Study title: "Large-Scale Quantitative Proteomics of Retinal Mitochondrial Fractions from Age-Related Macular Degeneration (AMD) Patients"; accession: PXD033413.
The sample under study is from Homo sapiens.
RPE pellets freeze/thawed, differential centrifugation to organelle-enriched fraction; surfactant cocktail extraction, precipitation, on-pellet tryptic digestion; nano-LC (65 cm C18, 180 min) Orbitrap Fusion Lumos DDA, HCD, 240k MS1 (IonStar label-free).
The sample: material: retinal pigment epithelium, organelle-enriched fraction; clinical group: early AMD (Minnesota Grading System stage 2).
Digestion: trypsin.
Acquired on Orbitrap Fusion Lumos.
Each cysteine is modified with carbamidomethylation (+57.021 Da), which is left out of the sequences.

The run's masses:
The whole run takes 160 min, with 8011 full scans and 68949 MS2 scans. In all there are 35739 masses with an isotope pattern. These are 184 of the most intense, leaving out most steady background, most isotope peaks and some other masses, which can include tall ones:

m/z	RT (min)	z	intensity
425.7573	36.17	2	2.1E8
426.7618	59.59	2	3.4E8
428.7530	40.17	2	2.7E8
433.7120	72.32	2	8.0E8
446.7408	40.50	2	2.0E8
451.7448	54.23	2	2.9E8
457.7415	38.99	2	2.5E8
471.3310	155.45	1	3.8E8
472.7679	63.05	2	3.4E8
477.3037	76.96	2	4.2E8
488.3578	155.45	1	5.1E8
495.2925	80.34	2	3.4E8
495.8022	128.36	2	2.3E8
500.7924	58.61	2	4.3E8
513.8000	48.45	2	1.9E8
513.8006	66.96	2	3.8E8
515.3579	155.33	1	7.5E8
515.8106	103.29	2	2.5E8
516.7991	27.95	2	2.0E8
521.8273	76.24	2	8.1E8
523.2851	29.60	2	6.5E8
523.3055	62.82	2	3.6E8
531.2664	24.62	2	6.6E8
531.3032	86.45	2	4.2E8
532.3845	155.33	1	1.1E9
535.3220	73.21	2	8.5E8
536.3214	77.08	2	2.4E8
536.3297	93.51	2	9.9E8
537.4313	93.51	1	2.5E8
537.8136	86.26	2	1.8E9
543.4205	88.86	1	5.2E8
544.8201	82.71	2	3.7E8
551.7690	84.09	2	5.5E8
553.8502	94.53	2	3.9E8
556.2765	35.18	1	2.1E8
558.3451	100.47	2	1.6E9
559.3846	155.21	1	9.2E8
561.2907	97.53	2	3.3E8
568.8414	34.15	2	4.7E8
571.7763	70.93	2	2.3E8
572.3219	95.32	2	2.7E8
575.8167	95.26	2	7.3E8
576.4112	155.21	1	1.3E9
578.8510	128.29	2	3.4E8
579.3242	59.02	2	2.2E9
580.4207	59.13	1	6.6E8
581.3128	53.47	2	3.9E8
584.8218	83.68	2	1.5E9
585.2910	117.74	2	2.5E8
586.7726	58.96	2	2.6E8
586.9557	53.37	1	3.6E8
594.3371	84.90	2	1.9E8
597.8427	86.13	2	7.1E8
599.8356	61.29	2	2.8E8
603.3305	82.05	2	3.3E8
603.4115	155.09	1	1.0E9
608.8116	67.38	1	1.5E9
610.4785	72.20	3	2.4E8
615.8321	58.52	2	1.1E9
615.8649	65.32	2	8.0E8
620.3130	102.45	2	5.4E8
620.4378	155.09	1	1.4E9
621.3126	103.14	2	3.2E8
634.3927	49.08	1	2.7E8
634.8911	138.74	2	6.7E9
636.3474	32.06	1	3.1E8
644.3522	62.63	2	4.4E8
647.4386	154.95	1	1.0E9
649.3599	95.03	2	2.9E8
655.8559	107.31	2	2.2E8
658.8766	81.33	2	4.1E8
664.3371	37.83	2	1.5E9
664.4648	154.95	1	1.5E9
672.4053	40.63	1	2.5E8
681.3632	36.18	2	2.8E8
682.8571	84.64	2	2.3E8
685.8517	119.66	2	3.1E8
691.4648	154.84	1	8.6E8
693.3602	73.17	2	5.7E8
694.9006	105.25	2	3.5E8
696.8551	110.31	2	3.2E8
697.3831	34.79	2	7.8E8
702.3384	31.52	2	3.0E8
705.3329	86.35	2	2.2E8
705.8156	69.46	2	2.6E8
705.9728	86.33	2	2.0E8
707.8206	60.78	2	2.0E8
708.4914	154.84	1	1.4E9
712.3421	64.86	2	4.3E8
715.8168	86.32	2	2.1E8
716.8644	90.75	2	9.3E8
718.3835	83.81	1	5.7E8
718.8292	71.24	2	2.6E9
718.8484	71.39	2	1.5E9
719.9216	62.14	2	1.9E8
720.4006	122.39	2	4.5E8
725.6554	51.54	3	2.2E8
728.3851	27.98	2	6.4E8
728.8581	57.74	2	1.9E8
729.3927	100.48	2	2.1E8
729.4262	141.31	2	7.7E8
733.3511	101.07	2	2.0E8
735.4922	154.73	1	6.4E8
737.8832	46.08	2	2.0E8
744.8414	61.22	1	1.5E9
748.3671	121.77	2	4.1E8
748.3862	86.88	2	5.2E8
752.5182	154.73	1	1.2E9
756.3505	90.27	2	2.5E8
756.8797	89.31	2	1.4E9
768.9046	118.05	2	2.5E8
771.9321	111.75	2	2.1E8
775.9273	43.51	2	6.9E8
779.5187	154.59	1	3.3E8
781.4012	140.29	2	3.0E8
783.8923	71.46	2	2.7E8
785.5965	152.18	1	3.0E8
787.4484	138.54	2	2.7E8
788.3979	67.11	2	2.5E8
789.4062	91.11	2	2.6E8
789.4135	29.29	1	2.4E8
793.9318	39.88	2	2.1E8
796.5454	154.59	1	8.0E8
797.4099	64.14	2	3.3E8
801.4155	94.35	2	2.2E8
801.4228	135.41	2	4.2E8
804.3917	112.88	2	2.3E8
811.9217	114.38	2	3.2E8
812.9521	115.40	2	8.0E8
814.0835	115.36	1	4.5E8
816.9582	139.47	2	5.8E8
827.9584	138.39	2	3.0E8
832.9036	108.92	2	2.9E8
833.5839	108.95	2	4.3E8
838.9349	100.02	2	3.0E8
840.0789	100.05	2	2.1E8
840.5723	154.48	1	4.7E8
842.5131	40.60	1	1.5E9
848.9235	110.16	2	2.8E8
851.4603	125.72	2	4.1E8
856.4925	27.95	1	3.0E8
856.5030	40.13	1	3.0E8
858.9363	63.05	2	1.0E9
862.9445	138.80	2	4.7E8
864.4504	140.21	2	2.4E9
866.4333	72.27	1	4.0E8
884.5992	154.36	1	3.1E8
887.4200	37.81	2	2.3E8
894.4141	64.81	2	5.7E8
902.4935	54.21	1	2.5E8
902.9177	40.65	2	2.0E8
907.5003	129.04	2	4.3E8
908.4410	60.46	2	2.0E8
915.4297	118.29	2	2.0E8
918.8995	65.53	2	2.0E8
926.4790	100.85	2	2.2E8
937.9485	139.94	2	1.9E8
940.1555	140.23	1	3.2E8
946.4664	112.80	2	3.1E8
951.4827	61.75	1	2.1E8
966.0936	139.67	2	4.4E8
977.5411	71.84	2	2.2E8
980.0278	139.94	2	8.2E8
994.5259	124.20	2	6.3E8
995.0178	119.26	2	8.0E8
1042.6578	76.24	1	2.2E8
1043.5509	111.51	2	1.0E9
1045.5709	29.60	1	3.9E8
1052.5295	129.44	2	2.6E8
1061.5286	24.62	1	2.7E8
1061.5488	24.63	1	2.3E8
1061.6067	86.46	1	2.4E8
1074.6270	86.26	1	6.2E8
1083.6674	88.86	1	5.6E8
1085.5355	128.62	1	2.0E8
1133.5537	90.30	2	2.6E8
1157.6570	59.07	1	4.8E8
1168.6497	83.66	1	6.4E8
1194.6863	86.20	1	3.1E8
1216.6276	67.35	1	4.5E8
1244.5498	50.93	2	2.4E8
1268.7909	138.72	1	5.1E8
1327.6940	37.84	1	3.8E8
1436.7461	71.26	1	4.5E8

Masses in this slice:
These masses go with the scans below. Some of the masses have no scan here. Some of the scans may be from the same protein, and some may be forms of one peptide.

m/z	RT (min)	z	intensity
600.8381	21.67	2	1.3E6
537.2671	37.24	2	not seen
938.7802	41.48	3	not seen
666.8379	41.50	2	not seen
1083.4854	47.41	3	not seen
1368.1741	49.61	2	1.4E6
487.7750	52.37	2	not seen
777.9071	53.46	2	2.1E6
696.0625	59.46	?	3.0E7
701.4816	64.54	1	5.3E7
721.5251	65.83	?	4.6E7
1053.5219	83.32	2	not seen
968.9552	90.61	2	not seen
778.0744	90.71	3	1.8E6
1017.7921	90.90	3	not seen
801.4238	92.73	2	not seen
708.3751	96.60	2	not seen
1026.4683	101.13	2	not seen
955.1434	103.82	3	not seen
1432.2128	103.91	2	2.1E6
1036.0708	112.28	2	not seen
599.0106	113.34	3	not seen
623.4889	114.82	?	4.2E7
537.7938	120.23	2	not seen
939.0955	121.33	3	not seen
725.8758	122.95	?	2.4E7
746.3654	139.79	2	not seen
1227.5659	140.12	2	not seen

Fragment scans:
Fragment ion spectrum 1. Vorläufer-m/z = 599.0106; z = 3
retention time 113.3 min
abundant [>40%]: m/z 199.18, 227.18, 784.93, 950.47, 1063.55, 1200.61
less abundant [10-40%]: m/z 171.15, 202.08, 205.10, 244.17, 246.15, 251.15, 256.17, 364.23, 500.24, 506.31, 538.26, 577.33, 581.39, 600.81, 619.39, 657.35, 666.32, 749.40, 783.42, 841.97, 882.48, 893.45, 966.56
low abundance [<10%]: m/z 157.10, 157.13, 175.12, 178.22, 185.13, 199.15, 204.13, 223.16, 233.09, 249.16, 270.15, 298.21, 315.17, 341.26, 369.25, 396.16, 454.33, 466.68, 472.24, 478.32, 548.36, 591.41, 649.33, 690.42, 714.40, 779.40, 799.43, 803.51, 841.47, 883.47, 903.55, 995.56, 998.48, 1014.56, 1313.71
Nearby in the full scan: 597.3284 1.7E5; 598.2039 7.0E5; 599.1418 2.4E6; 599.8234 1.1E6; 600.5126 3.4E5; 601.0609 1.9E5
Marked peaks:
internal LA-28: 157.13
y1: 175.12
internal LA: 185.13
a2: 199.18
internal LH-28: 223.16
b2: 227.18
y2: 246.15
internal LH: 251.15
internal LAA: 256.17
b3: 298.21
a4: 341.26
internal ILH: 364.23
b4: 369.25
y4: 538.26
y10^2+: 600.81
y11^2+: 657.35
y5: 666.32
y13^2+: 749.40
y6: 779.40
y14^2+: 784.93
y15^2+: 841.47
y7: 893.45
y8: 950.47
y9: 1063.55
y10: 1200.61
y11: 1313.71
Assignment: LLAAILHLGNLQYEAR [confident, 99%]
Protein: Unconventional myosin-VIIa (MYO7A, Q13402)

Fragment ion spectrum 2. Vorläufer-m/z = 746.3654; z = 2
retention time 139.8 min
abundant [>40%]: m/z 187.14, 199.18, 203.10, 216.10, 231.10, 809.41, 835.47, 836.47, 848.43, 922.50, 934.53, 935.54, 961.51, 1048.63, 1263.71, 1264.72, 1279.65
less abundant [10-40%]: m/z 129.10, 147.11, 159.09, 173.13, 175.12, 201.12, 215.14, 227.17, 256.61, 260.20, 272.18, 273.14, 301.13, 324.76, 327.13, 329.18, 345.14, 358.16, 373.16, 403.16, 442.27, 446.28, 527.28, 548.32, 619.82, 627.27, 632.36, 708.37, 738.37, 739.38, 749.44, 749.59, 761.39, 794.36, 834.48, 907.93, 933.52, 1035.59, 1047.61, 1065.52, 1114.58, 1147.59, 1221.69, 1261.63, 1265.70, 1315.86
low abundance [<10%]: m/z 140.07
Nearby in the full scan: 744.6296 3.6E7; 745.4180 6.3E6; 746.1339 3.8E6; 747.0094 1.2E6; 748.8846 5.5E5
Marked peaks:
y1-18: 129.10
y1: 147.11
imm(W): 159.09
a2: 203.10
b2: 231.10
y2: 260.20
b3-18: 327.13
b3: 345.14
internal SEW: 403.16
y3: 446.28
b5-17: 627.27
y4: 632.36
y5: 761.39
y6: 848.43
y7: 961.51
y8: 1147.59
y9: 1261.63
Assignment: TENWLSEWWLK [confident, 99%]
Protein: Carnitine O-acetyltransferase (CRAT, P43155)

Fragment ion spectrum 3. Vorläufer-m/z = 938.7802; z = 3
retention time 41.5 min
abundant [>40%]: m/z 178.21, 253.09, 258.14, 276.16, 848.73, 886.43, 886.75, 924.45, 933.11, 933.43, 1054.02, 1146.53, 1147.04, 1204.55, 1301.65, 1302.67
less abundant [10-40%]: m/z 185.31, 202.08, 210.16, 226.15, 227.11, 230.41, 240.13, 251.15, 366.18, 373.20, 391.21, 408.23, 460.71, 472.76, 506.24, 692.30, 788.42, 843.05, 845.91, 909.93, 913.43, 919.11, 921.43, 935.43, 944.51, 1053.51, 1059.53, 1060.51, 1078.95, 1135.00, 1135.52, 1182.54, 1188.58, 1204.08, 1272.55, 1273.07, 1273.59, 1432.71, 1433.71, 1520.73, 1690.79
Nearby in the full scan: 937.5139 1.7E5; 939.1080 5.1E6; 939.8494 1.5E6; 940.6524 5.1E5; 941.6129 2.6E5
Marked peaks:
y2-18: 258.14
y2: 276.16
internal LHD: 366.18
b3-17: 391.21
b3: 408.23
y8^2+: 472.76
b4-17: 506.24
b6-17: 692.30
y7: 788.42
y15^2+: 845.91
y23^3+: 848.73
y16^2+: 909.93
p-17^3+: 933.11
y8: 944.51
y19^2+: 1053.51
y19^2+ isotope: 1054.02
y9: 1059.53
y21^2+: 1146.53
y21^2+ isotope: 1147.04
y10: 1188.58
y22^2+: 1204.08
b22-18^2+: 1204.55
y11: 1301.65
y12: 1432.71
y12 isotope: 1433.71
y15: 1690.79
Assignment: R[Deamidated]LHDGESTVQGNSMLEDRPTSNLEK [confident, 99%]
Protein: Unconventional myosin-VIIa (MYO7A, Q13402)

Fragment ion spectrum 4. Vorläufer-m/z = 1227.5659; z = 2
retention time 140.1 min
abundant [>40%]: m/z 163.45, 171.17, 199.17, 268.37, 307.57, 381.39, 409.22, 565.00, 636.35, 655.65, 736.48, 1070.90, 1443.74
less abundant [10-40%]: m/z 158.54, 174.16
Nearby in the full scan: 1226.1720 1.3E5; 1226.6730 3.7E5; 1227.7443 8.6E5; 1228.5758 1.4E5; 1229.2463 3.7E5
Marked peaks:
b4: 409.22
y5: 636.35
Assignment: IHTGEKPYECEECGKAFSRR [possible, 60%] or other [possible, 40%]
Protein: Zinc finger and SCAN domain-containing protein 31 (ZSCAN31, Q96LW9), if the peptide is right

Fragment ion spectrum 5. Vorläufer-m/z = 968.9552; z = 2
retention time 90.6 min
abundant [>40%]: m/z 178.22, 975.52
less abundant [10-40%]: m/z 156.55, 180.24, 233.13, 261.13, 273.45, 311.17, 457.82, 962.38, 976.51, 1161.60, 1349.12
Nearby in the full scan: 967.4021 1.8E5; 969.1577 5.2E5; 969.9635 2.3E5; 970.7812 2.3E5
Marked peaks:
a2: 233.13
b2: 261.13
b7: 962.38
y9: 975.52
y10: 1161.60
Assignment: PYQEEEWPQGFGQLTK [possible, 60%] or other [possible, 40%]
Protein: Lysosomal acid phosphatase (ACP2, P11117), if the peptide is right

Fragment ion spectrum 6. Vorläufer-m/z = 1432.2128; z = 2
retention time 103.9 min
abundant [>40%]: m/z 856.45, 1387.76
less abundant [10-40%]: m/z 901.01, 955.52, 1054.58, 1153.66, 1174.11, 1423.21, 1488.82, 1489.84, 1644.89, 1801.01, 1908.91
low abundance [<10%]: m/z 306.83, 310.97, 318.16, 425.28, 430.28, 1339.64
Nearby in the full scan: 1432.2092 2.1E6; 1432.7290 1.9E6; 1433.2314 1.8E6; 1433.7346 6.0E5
Marked peaks:
y4: 430.28
y8: 856.45
y18^2+: 901.01
y9: 955.52
y10: 1054.58
y11: 1153.66
y23^2+: 1174.11
y13: 1387.76
p-18^2+: 1423.21
y14: 1488.82
y16: 1644.89
y18: 1801.01
b20: 1908.91
Assignment: SVGASDGSSWEGVGVTPHVVVPAEEALAR [probable, 90%]
Protein: Retinol-binding protein 3 (RBP3, P10745)

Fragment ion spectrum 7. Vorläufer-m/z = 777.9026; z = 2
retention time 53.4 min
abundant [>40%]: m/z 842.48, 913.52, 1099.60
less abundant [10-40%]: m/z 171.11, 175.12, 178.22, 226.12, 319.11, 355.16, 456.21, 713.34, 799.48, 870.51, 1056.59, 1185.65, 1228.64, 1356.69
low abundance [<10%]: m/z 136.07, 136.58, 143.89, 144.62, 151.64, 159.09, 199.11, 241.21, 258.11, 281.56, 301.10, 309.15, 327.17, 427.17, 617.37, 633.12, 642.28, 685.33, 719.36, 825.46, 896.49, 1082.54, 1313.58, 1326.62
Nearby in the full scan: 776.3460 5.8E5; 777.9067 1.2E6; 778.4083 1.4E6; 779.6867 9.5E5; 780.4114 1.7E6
Marked peaks:
imm(W): 159.09
a2: 171.11
y1: 175.12
b2: 199.11
internal PQ: 226.12
internal QE: 258.11
b3-18: 309.15
b3: 327.17
internal PQE: 355.16
b4: 456.21
y5: 617.37
b5: 642.28
y7-17: 825.46
y7: 842.48
y8-17: 896.49
y8: 913.52
y9: 1099.60
y10: 1228.64
y11: 1356.69
Assignment: TPQEWAPQTAR[Deamidated]IR [probable, 90%]
Protein: Torsin-1A-interacting protein 1 (TOR1AIP1, Q5JTV8)

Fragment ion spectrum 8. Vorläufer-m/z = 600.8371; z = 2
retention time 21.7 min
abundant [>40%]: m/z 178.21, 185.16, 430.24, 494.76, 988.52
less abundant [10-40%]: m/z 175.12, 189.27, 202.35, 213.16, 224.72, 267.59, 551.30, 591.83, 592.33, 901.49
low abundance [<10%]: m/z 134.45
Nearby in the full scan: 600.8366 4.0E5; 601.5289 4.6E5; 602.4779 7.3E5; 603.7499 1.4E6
Marked peaks:
y1: 175.12
a2: 185.16
b2: 213.16
y4: 430.24
y10^2+: 494.76
y11^2+: 551.30
p-18^2+: 591.83
p-17^2+: 592.33
y9: 901.49
y10: 988.52
Assignment: VLSGASQKPASR [probable, 90%]
Protein: Pyruvate dehydrogenase E1 component subunit alpha, somatic form, mitochondrial (PDHA1, P08559)

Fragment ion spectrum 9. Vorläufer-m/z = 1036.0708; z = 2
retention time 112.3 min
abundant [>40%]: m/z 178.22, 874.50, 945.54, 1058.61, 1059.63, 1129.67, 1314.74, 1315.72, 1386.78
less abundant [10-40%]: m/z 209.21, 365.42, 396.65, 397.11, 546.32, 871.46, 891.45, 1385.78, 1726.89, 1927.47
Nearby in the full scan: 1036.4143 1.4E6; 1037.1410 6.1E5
Marked peaks:
y5: 546.32
b8: 871.46
y9: 874.50
y10: 945.54
y11: 1058.61
y12: 1129.67
y14: 1314.74
y15: 1385.78
y15 isotope: 1386.78
Assignment: SKLEDIANAALAASAVTQVAK [probable, 90%]
Protein: Sec1 family domain-containing protein 1 (SCFD1, Q8WVM8)

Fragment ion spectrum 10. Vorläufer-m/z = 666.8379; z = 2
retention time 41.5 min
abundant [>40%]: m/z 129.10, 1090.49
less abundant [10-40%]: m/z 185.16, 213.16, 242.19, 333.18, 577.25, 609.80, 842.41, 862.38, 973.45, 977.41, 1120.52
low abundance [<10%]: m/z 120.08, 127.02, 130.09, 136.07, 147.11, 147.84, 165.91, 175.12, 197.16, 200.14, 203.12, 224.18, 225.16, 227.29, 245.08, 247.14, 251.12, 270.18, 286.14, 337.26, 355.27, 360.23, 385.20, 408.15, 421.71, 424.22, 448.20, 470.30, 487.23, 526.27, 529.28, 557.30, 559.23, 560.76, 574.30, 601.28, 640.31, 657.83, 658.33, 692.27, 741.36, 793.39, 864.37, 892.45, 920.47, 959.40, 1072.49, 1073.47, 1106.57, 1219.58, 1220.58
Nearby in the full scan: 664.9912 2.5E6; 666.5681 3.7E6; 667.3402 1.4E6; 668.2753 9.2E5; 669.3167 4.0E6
Marked peaks:
imm(F): 120.08
y1: 175.12
a2: 185.16
b2: 213.16
b3: 360.23
y7^2+: 421.71
y8^2+: 487.23
y4: 526.27
y9^2+: 560.76
b5-18: 574.30
y10-18^2+: 601.28
y5: 640.31
p-18^2+: 657.83
p-17^2+: 658.33
y6: 741.36
y7: 842.41
y8: 973.45
y9: 1120.52
y10: 1219.58
y10 isotope: 1220.58
Assignment: IVFMTTNHVDR [confident, 99%]
Protein: Mitochondrial chaperone BCS1 (BCS1L, Q9Y276)
Apparently also in the isolation window: LKLDGLDEDGEK (2+), giving y1 147.11, b2 242.19, y3 333.18, b3 355.27, y4 448.20, b4 470.30, y5 577.25, y6 692.27, y8 862.38, y9 977.41, y10 1090.49

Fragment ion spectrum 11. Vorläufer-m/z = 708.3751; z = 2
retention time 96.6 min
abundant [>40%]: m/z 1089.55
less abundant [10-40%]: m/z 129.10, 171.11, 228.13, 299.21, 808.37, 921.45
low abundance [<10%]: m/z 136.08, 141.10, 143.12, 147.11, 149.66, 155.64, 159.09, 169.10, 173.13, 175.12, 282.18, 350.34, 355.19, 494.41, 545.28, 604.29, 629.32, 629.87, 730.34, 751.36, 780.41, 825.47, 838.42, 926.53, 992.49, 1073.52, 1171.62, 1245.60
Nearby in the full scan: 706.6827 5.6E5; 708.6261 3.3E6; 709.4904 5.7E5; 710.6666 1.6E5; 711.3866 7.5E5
Marked peaks:
internal PA-28: 141.10
a2: 143.12
internal PA: 169.10
b2: 171.11
y1: 175.12
b3: 228.13
internal PAL: 282.18
y10^2+: 545.28
y5: 604.29
y6: 751.36
y7: 808.37
y8: 921.45
y9: 992.49
y10: 1089.55
Assignment: AVGVPALGFSPMNR [confident, 99%]
Protein: Aminoacylase-1 (ACY1, Q03154)

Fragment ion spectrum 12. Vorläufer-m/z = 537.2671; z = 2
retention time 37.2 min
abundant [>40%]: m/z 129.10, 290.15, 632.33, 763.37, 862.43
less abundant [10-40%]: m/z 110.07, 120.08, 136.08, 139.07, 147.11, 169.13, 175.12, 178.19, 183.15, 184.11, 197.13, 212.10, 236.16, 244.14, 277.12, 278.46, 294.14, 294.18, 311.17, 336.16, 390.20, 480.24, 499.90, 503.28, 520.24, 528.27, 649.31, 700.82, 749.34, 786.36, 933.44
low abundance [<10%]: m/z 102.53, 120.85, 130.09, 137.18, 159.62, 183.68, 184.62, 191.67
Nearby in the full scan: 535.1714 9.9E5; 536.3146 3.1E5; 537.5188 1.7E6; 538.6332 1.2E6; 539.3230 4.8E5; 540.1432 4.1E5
Marked peaks:
y1-18: 129.10
y1-17: 130.09
y1: 147.11
internal PV-28: 169.13
a2: 184.11
internal PV: 197.13
b2: 212.10
b3-17: 294.14
b3: 311.17
y3: 390.20
y8^2+: 480.24
y4: 503.28
y5: 632.33
y6: 763.37
y7: 862.43
Assignment: NPVMELNEK [confident, 99%]
Protein: Interleukin enhancer-binding factor 3 (ILF3, Q12906) (or a close relative)

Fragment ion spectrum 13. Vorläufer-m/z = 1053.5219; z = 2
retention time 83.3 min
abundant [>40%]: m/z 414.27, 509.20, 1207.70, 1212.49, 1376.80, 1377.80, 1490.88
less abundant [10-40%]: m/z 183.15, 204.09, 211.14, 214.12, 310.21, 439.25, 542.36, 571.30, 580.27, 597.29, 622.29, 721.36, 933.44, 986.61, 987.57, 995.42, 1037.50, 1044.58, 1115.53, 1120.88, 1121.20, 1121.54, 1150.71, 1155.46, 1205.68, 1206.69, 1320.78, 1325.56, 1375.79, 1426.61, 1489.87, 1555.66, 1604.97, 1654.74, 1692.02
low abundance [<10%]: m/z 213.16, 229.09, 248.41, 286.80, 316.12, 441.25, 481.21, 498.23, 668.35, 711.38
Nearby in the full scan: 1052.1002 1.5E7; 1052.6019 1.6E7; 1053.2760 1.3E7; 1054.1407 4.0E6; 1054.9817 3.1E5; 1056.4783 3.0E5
Marked peaks:
internal PIV: 310.21
internal PIVE: 439.25
y4: 509.20
y5: 622.29
y6: 721.36
y8: 995.42
y9: 1155.46
y10: 1212.49
y11: 1325.56
y12: 1426.61
y13: 1555.66
y14: 1654.74
Assignment: KLPIVETLGCCNVICSDK [confident, 99%]
Protein: Calcium-transporting ATPase type 2C member 1 (ATP2C1, P98194)

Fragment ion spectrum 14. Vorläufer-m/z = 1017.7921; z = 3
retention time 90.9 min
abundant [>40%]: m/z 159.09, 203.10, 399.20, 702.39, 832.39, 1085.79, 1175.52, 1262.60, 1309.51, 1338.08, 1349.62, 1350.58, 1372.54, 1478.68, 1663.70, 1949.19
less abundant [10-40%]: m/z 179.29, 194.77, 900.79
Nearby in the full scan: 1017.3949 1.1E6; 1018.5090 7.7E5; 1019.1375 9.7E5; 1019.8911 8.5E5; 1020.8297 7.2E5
Marked peaks:
imm(W): 159.09
b2: 203.10
y3: 399.20
y7: 832.39
y23-18^2+: 1338.08
y12: 1350.58
Assignment: TTRSSSQYIESFWQSSQSQ[Deamidated]NFTAHDK [unlikely, 20%] or TTRSSSQYIESFWQSSQ[Deamidated]SQNFTAHDK [unlikely, 15%] or TTRSSSQYIESFWQ[Deamidated]SSQSQNFTAHDK [unlikely, 5%] or TTRSSSQYIESFWQSSQSQN[Deamidated]FTAHDK [unlikely, 5%] or other [possible, 55%]
Protein: Torsin-1A-interacting protein 1 (TOR1AIP1, Q5JTV8), if the peptide is right

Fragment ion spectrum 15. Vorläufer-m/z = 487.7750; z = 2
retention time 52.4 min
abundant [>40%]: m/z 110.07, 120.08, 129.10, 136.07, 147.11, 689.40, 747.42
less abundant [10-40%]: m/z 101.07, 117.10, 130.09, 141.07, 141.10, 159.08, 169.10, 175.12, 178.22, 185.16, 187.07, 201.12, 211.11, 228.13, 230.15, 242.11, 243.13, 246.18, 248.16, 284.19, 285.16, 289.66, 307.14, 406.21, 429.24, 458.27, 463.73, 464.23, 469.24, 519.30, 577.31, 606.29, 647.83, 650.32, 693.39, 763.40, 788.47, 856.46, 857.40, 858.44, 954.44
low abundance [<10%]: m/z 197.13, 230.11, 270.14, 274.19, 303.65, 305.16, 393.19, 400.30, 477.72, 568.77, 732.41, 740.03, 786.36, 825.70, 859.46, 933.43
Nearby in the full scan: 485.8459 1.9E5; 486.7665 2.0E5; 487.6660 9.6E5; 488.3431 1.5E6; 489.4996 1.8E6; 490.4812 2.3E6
Marked peaks:
imm(Q): 101.07
y1: 175.12
b2-17: 211.11
b2: 228.13
internal GIL: 284.19
b3: 285.16
y3: 393.19
y8-18^2+: 429.24
y4: 464.23
y5: 577.31
y7: 747.42
Assignment: VQGILAMSR [confident, 99%]
Protein: Protein phosphatase 1L (PPM1L, Q5SGD2)

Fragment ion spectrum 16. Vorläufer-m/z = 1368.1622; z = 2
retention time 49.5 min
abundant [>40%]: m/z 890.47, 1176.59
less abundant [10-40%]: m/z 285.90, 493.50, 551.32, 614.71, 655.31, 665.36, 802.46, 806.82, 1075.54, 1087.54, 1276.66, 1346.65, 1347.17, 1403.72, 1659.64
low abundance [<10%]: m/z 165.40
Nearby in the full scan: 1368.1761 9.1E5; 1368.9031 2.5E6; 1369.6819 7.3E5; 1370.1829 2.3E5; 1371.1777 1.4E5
Marked peaks:
y5: 551.32
y6: 665.36
y8: 890.47
y10: 1075.54
y11: 1176.59
y13: 1403.72
Assignment: SELGN[Deamidated]QSPSTSSRQVTGQPQNASFVK [possible, 40%] or SELGNQ[Deamidated]SPSTSSRQVTGQPQNASFVK [unlikely, 10%] or SELGNQSPSTSSRQ[Deamidated]VTGQPQNASFVK [unlikely, 5%] or other [possible, 45%]
Protein: Torsin-1A-interacting protein 1 (TOR1AIP1, Q5JTV8), if the peptide is right

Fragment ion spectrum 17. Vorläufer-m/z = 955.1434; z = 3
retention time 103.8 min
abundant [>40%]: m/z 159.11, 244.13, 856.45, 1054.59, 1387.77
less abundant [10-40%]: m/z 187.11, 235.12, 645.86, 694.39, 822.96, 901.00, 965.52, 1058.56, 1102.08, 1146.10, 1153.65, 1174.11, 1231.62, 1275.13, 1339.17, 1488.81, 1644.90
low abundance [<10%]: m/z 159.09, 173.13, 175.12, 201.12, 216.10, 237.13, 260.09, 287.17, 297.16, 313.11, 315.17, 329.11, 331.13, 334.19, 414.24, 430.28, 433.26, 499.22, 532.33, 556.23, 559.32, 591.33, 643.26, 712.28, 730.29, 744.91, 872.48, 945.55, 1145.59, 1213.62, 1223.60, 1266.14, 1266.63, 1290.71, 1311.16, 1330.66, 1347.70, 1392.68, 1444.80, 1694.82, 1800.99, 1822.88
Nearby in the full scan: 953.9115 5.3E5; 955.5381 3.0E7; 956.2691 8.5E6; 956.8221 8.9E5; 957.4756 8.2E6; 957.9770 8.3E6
Same neutral mass as scan 6, in a different charge state and at about the same time. Shared peaks include scan 6's y10, y11, y13, y14, y16, y18, y18^2+ and y23^2+.
Marked peaks:
imm(W): 159.09
a2: 159.11
internal VT-28: 173.13
y1: 175.12
b2: 187.11
internal VT: 201.12
internal GAS: 216.10
internal PH: 235.12
internal HV: 237.13
b3: 244.13
internal SDG: 260.09
a4: 287.17
b4-18: 297.16
b4: 315.17
internal GASD: 331.13
internal PHV: 334.19
y4: 430.28
internal PHVV: 433.26
b6-18: 499.22
internal PHVVV: 532.33
b7-18: 556.23
y5: 559.32
b8-18: 643.26
y12^2+: 645.86
y13^2+: 694.39
y14^2+: 744.91
y16^2+: 822.96
y8: 856.45
y17^2+: 872.48
y18^2+: 901.00
y19^2+: 965.52
y10: 1054.59
y20^2+: 1058.56
y21^2+: 1102.08
y22^2+: 1145.59
y22^2+ isotope: 1146.10
y11: 1153.65
y23^2+: 1174.11
y24^2+: 1231.62
y25-18^2+: 1266.14
y25-17^2+: 1266.63
y25^2+: 1275.13
y12: 1290.71
y27-17^2+: 1330.66
y27^2+: 1339.17
y13: 1387.77
y14: 1488.81
y16: 1644.90
y18: 1800.99
Assignment: SVGASDGSSWEGVGVTPHVVVPAEEALAR [confident, 99%]
Protein: Retinol-binding protein 3 (RBP3, P10745)

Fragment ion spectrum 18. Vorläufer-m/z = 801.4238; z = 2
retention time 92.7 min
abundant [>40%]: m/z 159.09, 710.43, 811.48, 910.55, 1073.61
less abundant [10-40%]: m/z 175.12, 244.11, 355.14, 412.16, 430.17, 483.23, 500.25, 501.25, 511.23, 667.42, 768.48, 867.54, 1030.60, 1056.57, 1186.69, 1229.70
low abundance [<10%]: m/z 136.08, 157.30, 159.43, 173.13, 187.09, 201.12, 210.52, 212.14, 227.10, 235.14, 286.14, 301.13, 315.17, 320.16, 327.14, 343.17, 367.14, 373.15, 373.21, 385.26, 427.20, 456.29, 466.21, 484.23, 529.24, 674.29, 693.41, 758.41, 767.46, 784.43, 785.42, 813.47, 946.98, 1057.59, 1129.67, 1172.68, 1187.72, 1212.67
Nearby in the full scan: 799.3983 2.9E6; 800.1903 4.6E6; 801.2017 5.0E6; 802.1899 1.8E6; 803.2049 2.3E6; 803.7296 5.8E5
Marked peaks:
imm(Y): 136.08
imm(W): 159.09
internal VT-28: 173.13
y1: 175.12
internal VT: 201.12
internal GW: 244.11
internal GWG: 301.13
internal GVY: 320.16
b3-18: 355.14
b3: 373.15
y3: 385.26
b4-18: 412.16
b4: 430.17
y4: 456.29
a5: 501.25
b5-18: 511.23
b5: 529.24
b6-18: 674.29
y6-17: 693.41
y6: 710.43
y7: 811.48
y8: 910.55
y9-17: 1056.57
y9: 1073.61
y10: 1172.68
y11-17: 1212.67
y11: 1229.70
Assignment: EGWGVYVTPR[Deamidated]APIR [probable, 90%]
Protein: Torsin-1A-interacting protein 1 (TOR1AIP1, Q5JTV8)

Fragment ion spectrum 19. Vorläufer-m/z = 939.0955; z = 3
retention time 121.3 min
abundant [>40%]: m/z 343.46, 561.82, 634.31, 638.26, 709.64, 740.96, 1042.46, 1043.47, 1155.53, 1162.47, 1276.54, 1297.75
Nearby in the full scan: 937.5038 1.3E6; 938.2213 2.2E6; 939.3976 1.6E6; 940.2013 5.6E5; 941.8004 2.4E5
Marked peaks:
y6: 634.31
b11^2+: 638.26
y9: 1042.46
y9 isotope: 1043.47
y10: 1155.53
b10: 1162.47
Assignment: TSQHFNDMSNLVASQIMNYADVSSR [possible, 60%] or other [possible, 40%]
Protein: Ras-specific guanine nucleotide-releasing factor 2 (RASGRF2, O14827), if the peptide is right

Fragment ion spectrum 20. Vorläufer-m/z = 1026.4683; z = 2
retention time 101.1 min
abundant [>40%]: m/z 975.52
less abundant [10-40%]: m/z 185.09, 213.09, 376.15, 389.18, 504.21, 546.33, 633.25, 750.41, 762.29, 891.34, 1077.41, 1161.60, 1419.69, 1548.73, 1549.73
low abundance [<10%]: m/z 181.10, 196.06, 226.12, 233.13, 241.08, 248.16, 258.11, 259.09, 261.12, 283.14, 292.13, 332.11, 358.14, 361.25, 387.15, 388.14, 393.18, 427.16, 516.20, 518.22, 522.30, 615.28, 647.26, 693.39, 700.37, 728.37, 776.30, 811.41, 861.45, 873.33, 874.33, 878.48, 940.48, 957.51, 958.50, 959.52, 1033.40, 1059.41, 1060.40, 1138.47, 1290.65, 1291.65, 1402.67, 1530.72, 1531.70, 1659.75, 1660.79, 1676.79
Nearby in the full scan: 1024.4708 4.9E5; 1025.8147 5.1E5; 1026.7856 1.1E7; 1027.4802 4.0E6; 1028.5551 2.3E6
Marked peaks:
a2: 185.09
b2: 213.09
internal PQ: 226.12
internal PY-28: 233.13
internal EE-18: 241.08
y2: 248.16
internal QE: 258.11
internal EE: 259.09
internal PY: 261.12
internal PQG: 283.14
internal YQ: 292.13
b3-18: 358.14
y3: 361.25
b3: 376.15
internal QEE: 387.15
internal EEE: 388.14
internal PYQ: 389.18
b4: 504.21
internal QEEE: 516.20
internal PYQE: 518.22
y5: 546.33
internal PQGFGQ: 615.28
b5: 633.25
internal PYQEE: 647.26
y6: 693.39
y7: 750.41
b6: 762.29
y8-17: 861.45
b7-18: 873.33
b7-18 isotope: 874.33
y8: 878.48
b7: 891.34
y9-18: 957.51
y9-17: 958.50
y9: 975.52
b8-18: 1059.41
b8-17: 1060.40
b8: 1077.41
y10: 1161.60
y11: 1290.65
y11 isotope: 1291.65
y12-17: 1402.67
y12: 1419.69
y13-18: 1530.72
y13-17: 1531.70
y13: 1548.73
y13 isotope: 1549.73
y14-17: 1659.75
y14: 1676.79
Assignment: DPYQEEEWPQGFGQLTK [confident, 99%]
Protein: Lysosomal acid phosphatase (ACP2, P11117)

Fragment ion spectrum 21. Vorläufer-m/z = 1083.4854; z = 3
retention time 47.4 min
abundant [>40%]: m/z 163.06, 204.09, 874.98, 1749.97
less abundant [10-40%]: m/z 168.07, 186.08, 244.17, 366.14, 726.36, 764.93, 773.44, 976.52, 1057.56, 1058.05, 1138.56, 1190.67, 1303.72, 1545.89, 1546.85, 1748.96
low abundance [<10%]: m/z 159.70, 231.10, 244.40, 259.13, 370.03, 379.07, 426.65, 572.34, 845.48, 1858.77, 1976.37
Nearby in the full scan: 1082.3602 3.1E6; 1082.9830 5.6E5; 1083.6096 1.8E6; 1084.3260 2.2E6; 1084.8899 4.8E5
Marked peaks:
HexNAc-2H2O oxonium: 168.07
HexNAc-H2O oxonium: 186.08
HexNAc oxonium: 204.09
y2: 244.17
HexHexNAc oxonium: 366.14
y5: 572.34
Y0^2+: 773.44
y8: 845.48
Y1^2+: 874.98
y9: 976.52
Y3^2+: 1057.56
Y4^2+: 1138.56
y11: 1190.67
y12: 1303.72
Y0: 1545.89
Y1: 1748.96
Y1 isotope: 1749.97
Assignment: KN[Glycan:HexNAc2Hex8]LTLMATTSQLPK [probable, 90%]
Protein: Lysosomal acid phosphatase (ACP2, P11117)

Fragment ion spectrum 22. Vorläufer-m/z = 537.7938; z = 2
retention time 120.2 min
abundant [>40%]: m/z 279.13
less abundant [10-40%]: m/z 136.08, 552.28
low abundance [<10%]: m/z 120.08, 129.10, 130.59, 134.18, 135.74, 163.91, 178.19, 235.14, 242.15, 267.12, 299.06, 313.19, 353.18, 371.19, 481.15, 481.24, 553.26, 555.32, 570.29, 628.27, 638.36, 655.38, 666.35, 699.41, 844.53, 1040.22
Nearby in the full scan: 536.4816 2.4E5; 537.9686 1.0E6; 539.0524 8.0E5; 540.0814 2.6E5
Marked peaks:
imm(Y): 136.08
b2: 242.15
y2: 279.13
b3-18: 353.18
b3: 371.19
b6: 699.41
Assignment: LQEKLSPPY [probable, 95%]
Protein: Transcription intermediary factor 1-beta (TRIM28, Q13263)

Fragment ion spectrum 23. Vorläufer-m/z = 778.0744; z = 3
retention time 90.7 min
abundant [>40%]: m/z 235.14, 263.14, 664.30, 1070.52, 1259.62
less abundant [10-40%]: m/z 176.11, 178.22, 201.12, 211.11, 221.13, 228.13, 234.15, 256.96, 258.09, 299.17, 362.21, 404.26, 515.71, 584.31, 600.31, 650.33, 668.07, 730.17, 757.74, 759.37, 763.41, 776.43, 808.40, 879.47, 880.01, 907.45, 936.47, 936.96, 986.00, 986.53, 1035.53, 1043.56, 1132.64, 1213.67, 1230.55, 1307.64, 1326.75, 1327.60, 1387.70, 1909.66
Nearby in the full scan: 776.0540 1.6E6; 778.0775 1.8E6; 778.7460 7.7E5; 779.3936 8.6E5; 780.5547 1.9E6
Marked peaks:
internal GAV: 228.13
a2: 235.14
b2: 263.14
internal AGAV: 299.17
b3: 362.21
y17^2+: 936.47
y18^2+: 986.00
y19^2+: 1035.53
y10: 1259.62
y11: 1387.70
Assignment: YVVVDAAGAVKPQCCVDIVIR [probable, 90%]
Protein: Motile sperm domain-containing protein 1 (MOSPD1, Q9UJG1)

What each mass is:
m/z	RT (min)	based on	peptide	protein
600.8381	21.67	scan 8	VLSGASQKPASR	PDHA1
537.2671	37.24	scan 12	NPVMELNEK	ILF3 (or a close relative)
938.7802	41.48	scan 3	R[Deamidated]LHDGESTVQGNSMLEDRPTSNLEK	MYO7A
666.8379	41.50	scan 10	IVFMTTNHVDR	BCS1L
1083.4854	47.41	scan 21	KN[Glycan:HexNAc2Hex8]LTLMATTSQLPK	ACP2
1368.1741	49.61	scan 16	SELGN[Deamidated]QSPSTSSRQVTGQPQNASFVK (only a guess)	TOR1AIP1, if the peptide is right
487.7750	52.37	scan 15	VQGILAMSR	PPM1L
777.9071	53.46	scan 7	TPQEWAPQTAR[Deamidated]IR	TOR1AIP1
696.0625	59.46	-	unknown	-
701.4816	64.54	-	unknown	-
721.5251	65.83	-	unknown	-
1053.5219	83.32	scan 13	KLPIVETLGCCNVICSDK	ATP2C1
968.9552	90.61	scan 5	PYQEEEWPQGFGQLTK (uncertain)	ACP2, if the peptide is right
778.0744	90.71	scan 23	YVVVDAAGAVKPQCCVDIVIR	MOSPD1
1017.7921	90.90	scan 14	TTRSSSQYIESFWQSSQSQ[Deamidated]NFTAHDK (only a guess)	TOR1AIP1, if the peptide is right
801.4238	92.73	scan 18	EGWGVYVTPR[Deamidated]APIR	TOR1AIP1
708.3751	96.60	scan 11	AVGVPALGFSPMNR	ACY1
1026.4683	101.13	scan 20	DPYQEEEWPQGFGQLTK	ACP2
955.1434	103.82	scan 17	SVGASDGSSWEGVGVTPHVVVPAEEALAR	RBP3
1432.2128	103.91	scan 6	SVGASDGSSWEGVGVTPHVVVPAEEALAR	RBP3
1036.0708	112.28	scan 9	SKLEDIANAALAASAVTQVAK	SCFD1
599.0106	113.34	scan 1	LLAAILHLGNLQYEAR	MYO7A
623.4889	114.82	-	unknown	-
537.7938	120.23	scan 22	LQEKLSPPY	TRIM28
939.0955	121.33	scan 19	TSQHFNDMSNLVASQIMNYADVSSR (uncertain)	RASGRF2, if the peptide is right
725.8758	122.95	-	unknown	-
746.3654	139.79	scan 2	TENWLSEWWLK	CRAT
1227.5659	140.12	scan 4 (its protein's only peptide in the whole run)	IHTGEKPYECEECGKAFSRR (uncertain)	ZSCAN31, if the peptide is right (rests on one peptide)

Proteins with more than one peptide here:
- Scans 1 and 3: 2 peptides of Unconventional myosin-VIIa (MYO7A, Q13402). These scans cover residues 321-336 and 1129-1153 of its 2215 residues.
- Scans 7 and 18: 2 peptides of Torsin-1A-interacting protein 1 (TOR1AIP1, Q5JTV8). These scans cover residues 13-26 and 286-298 of its 583 residues. Scans 14 and 16 may belong here too.
- Scans 20 and 21: 2 peptides of Lysosomal acid phosphatase (ACP2, P11117). These scans cover residues 54-70 and 266-279 of its 423 residues. Scan 5 may belong here too.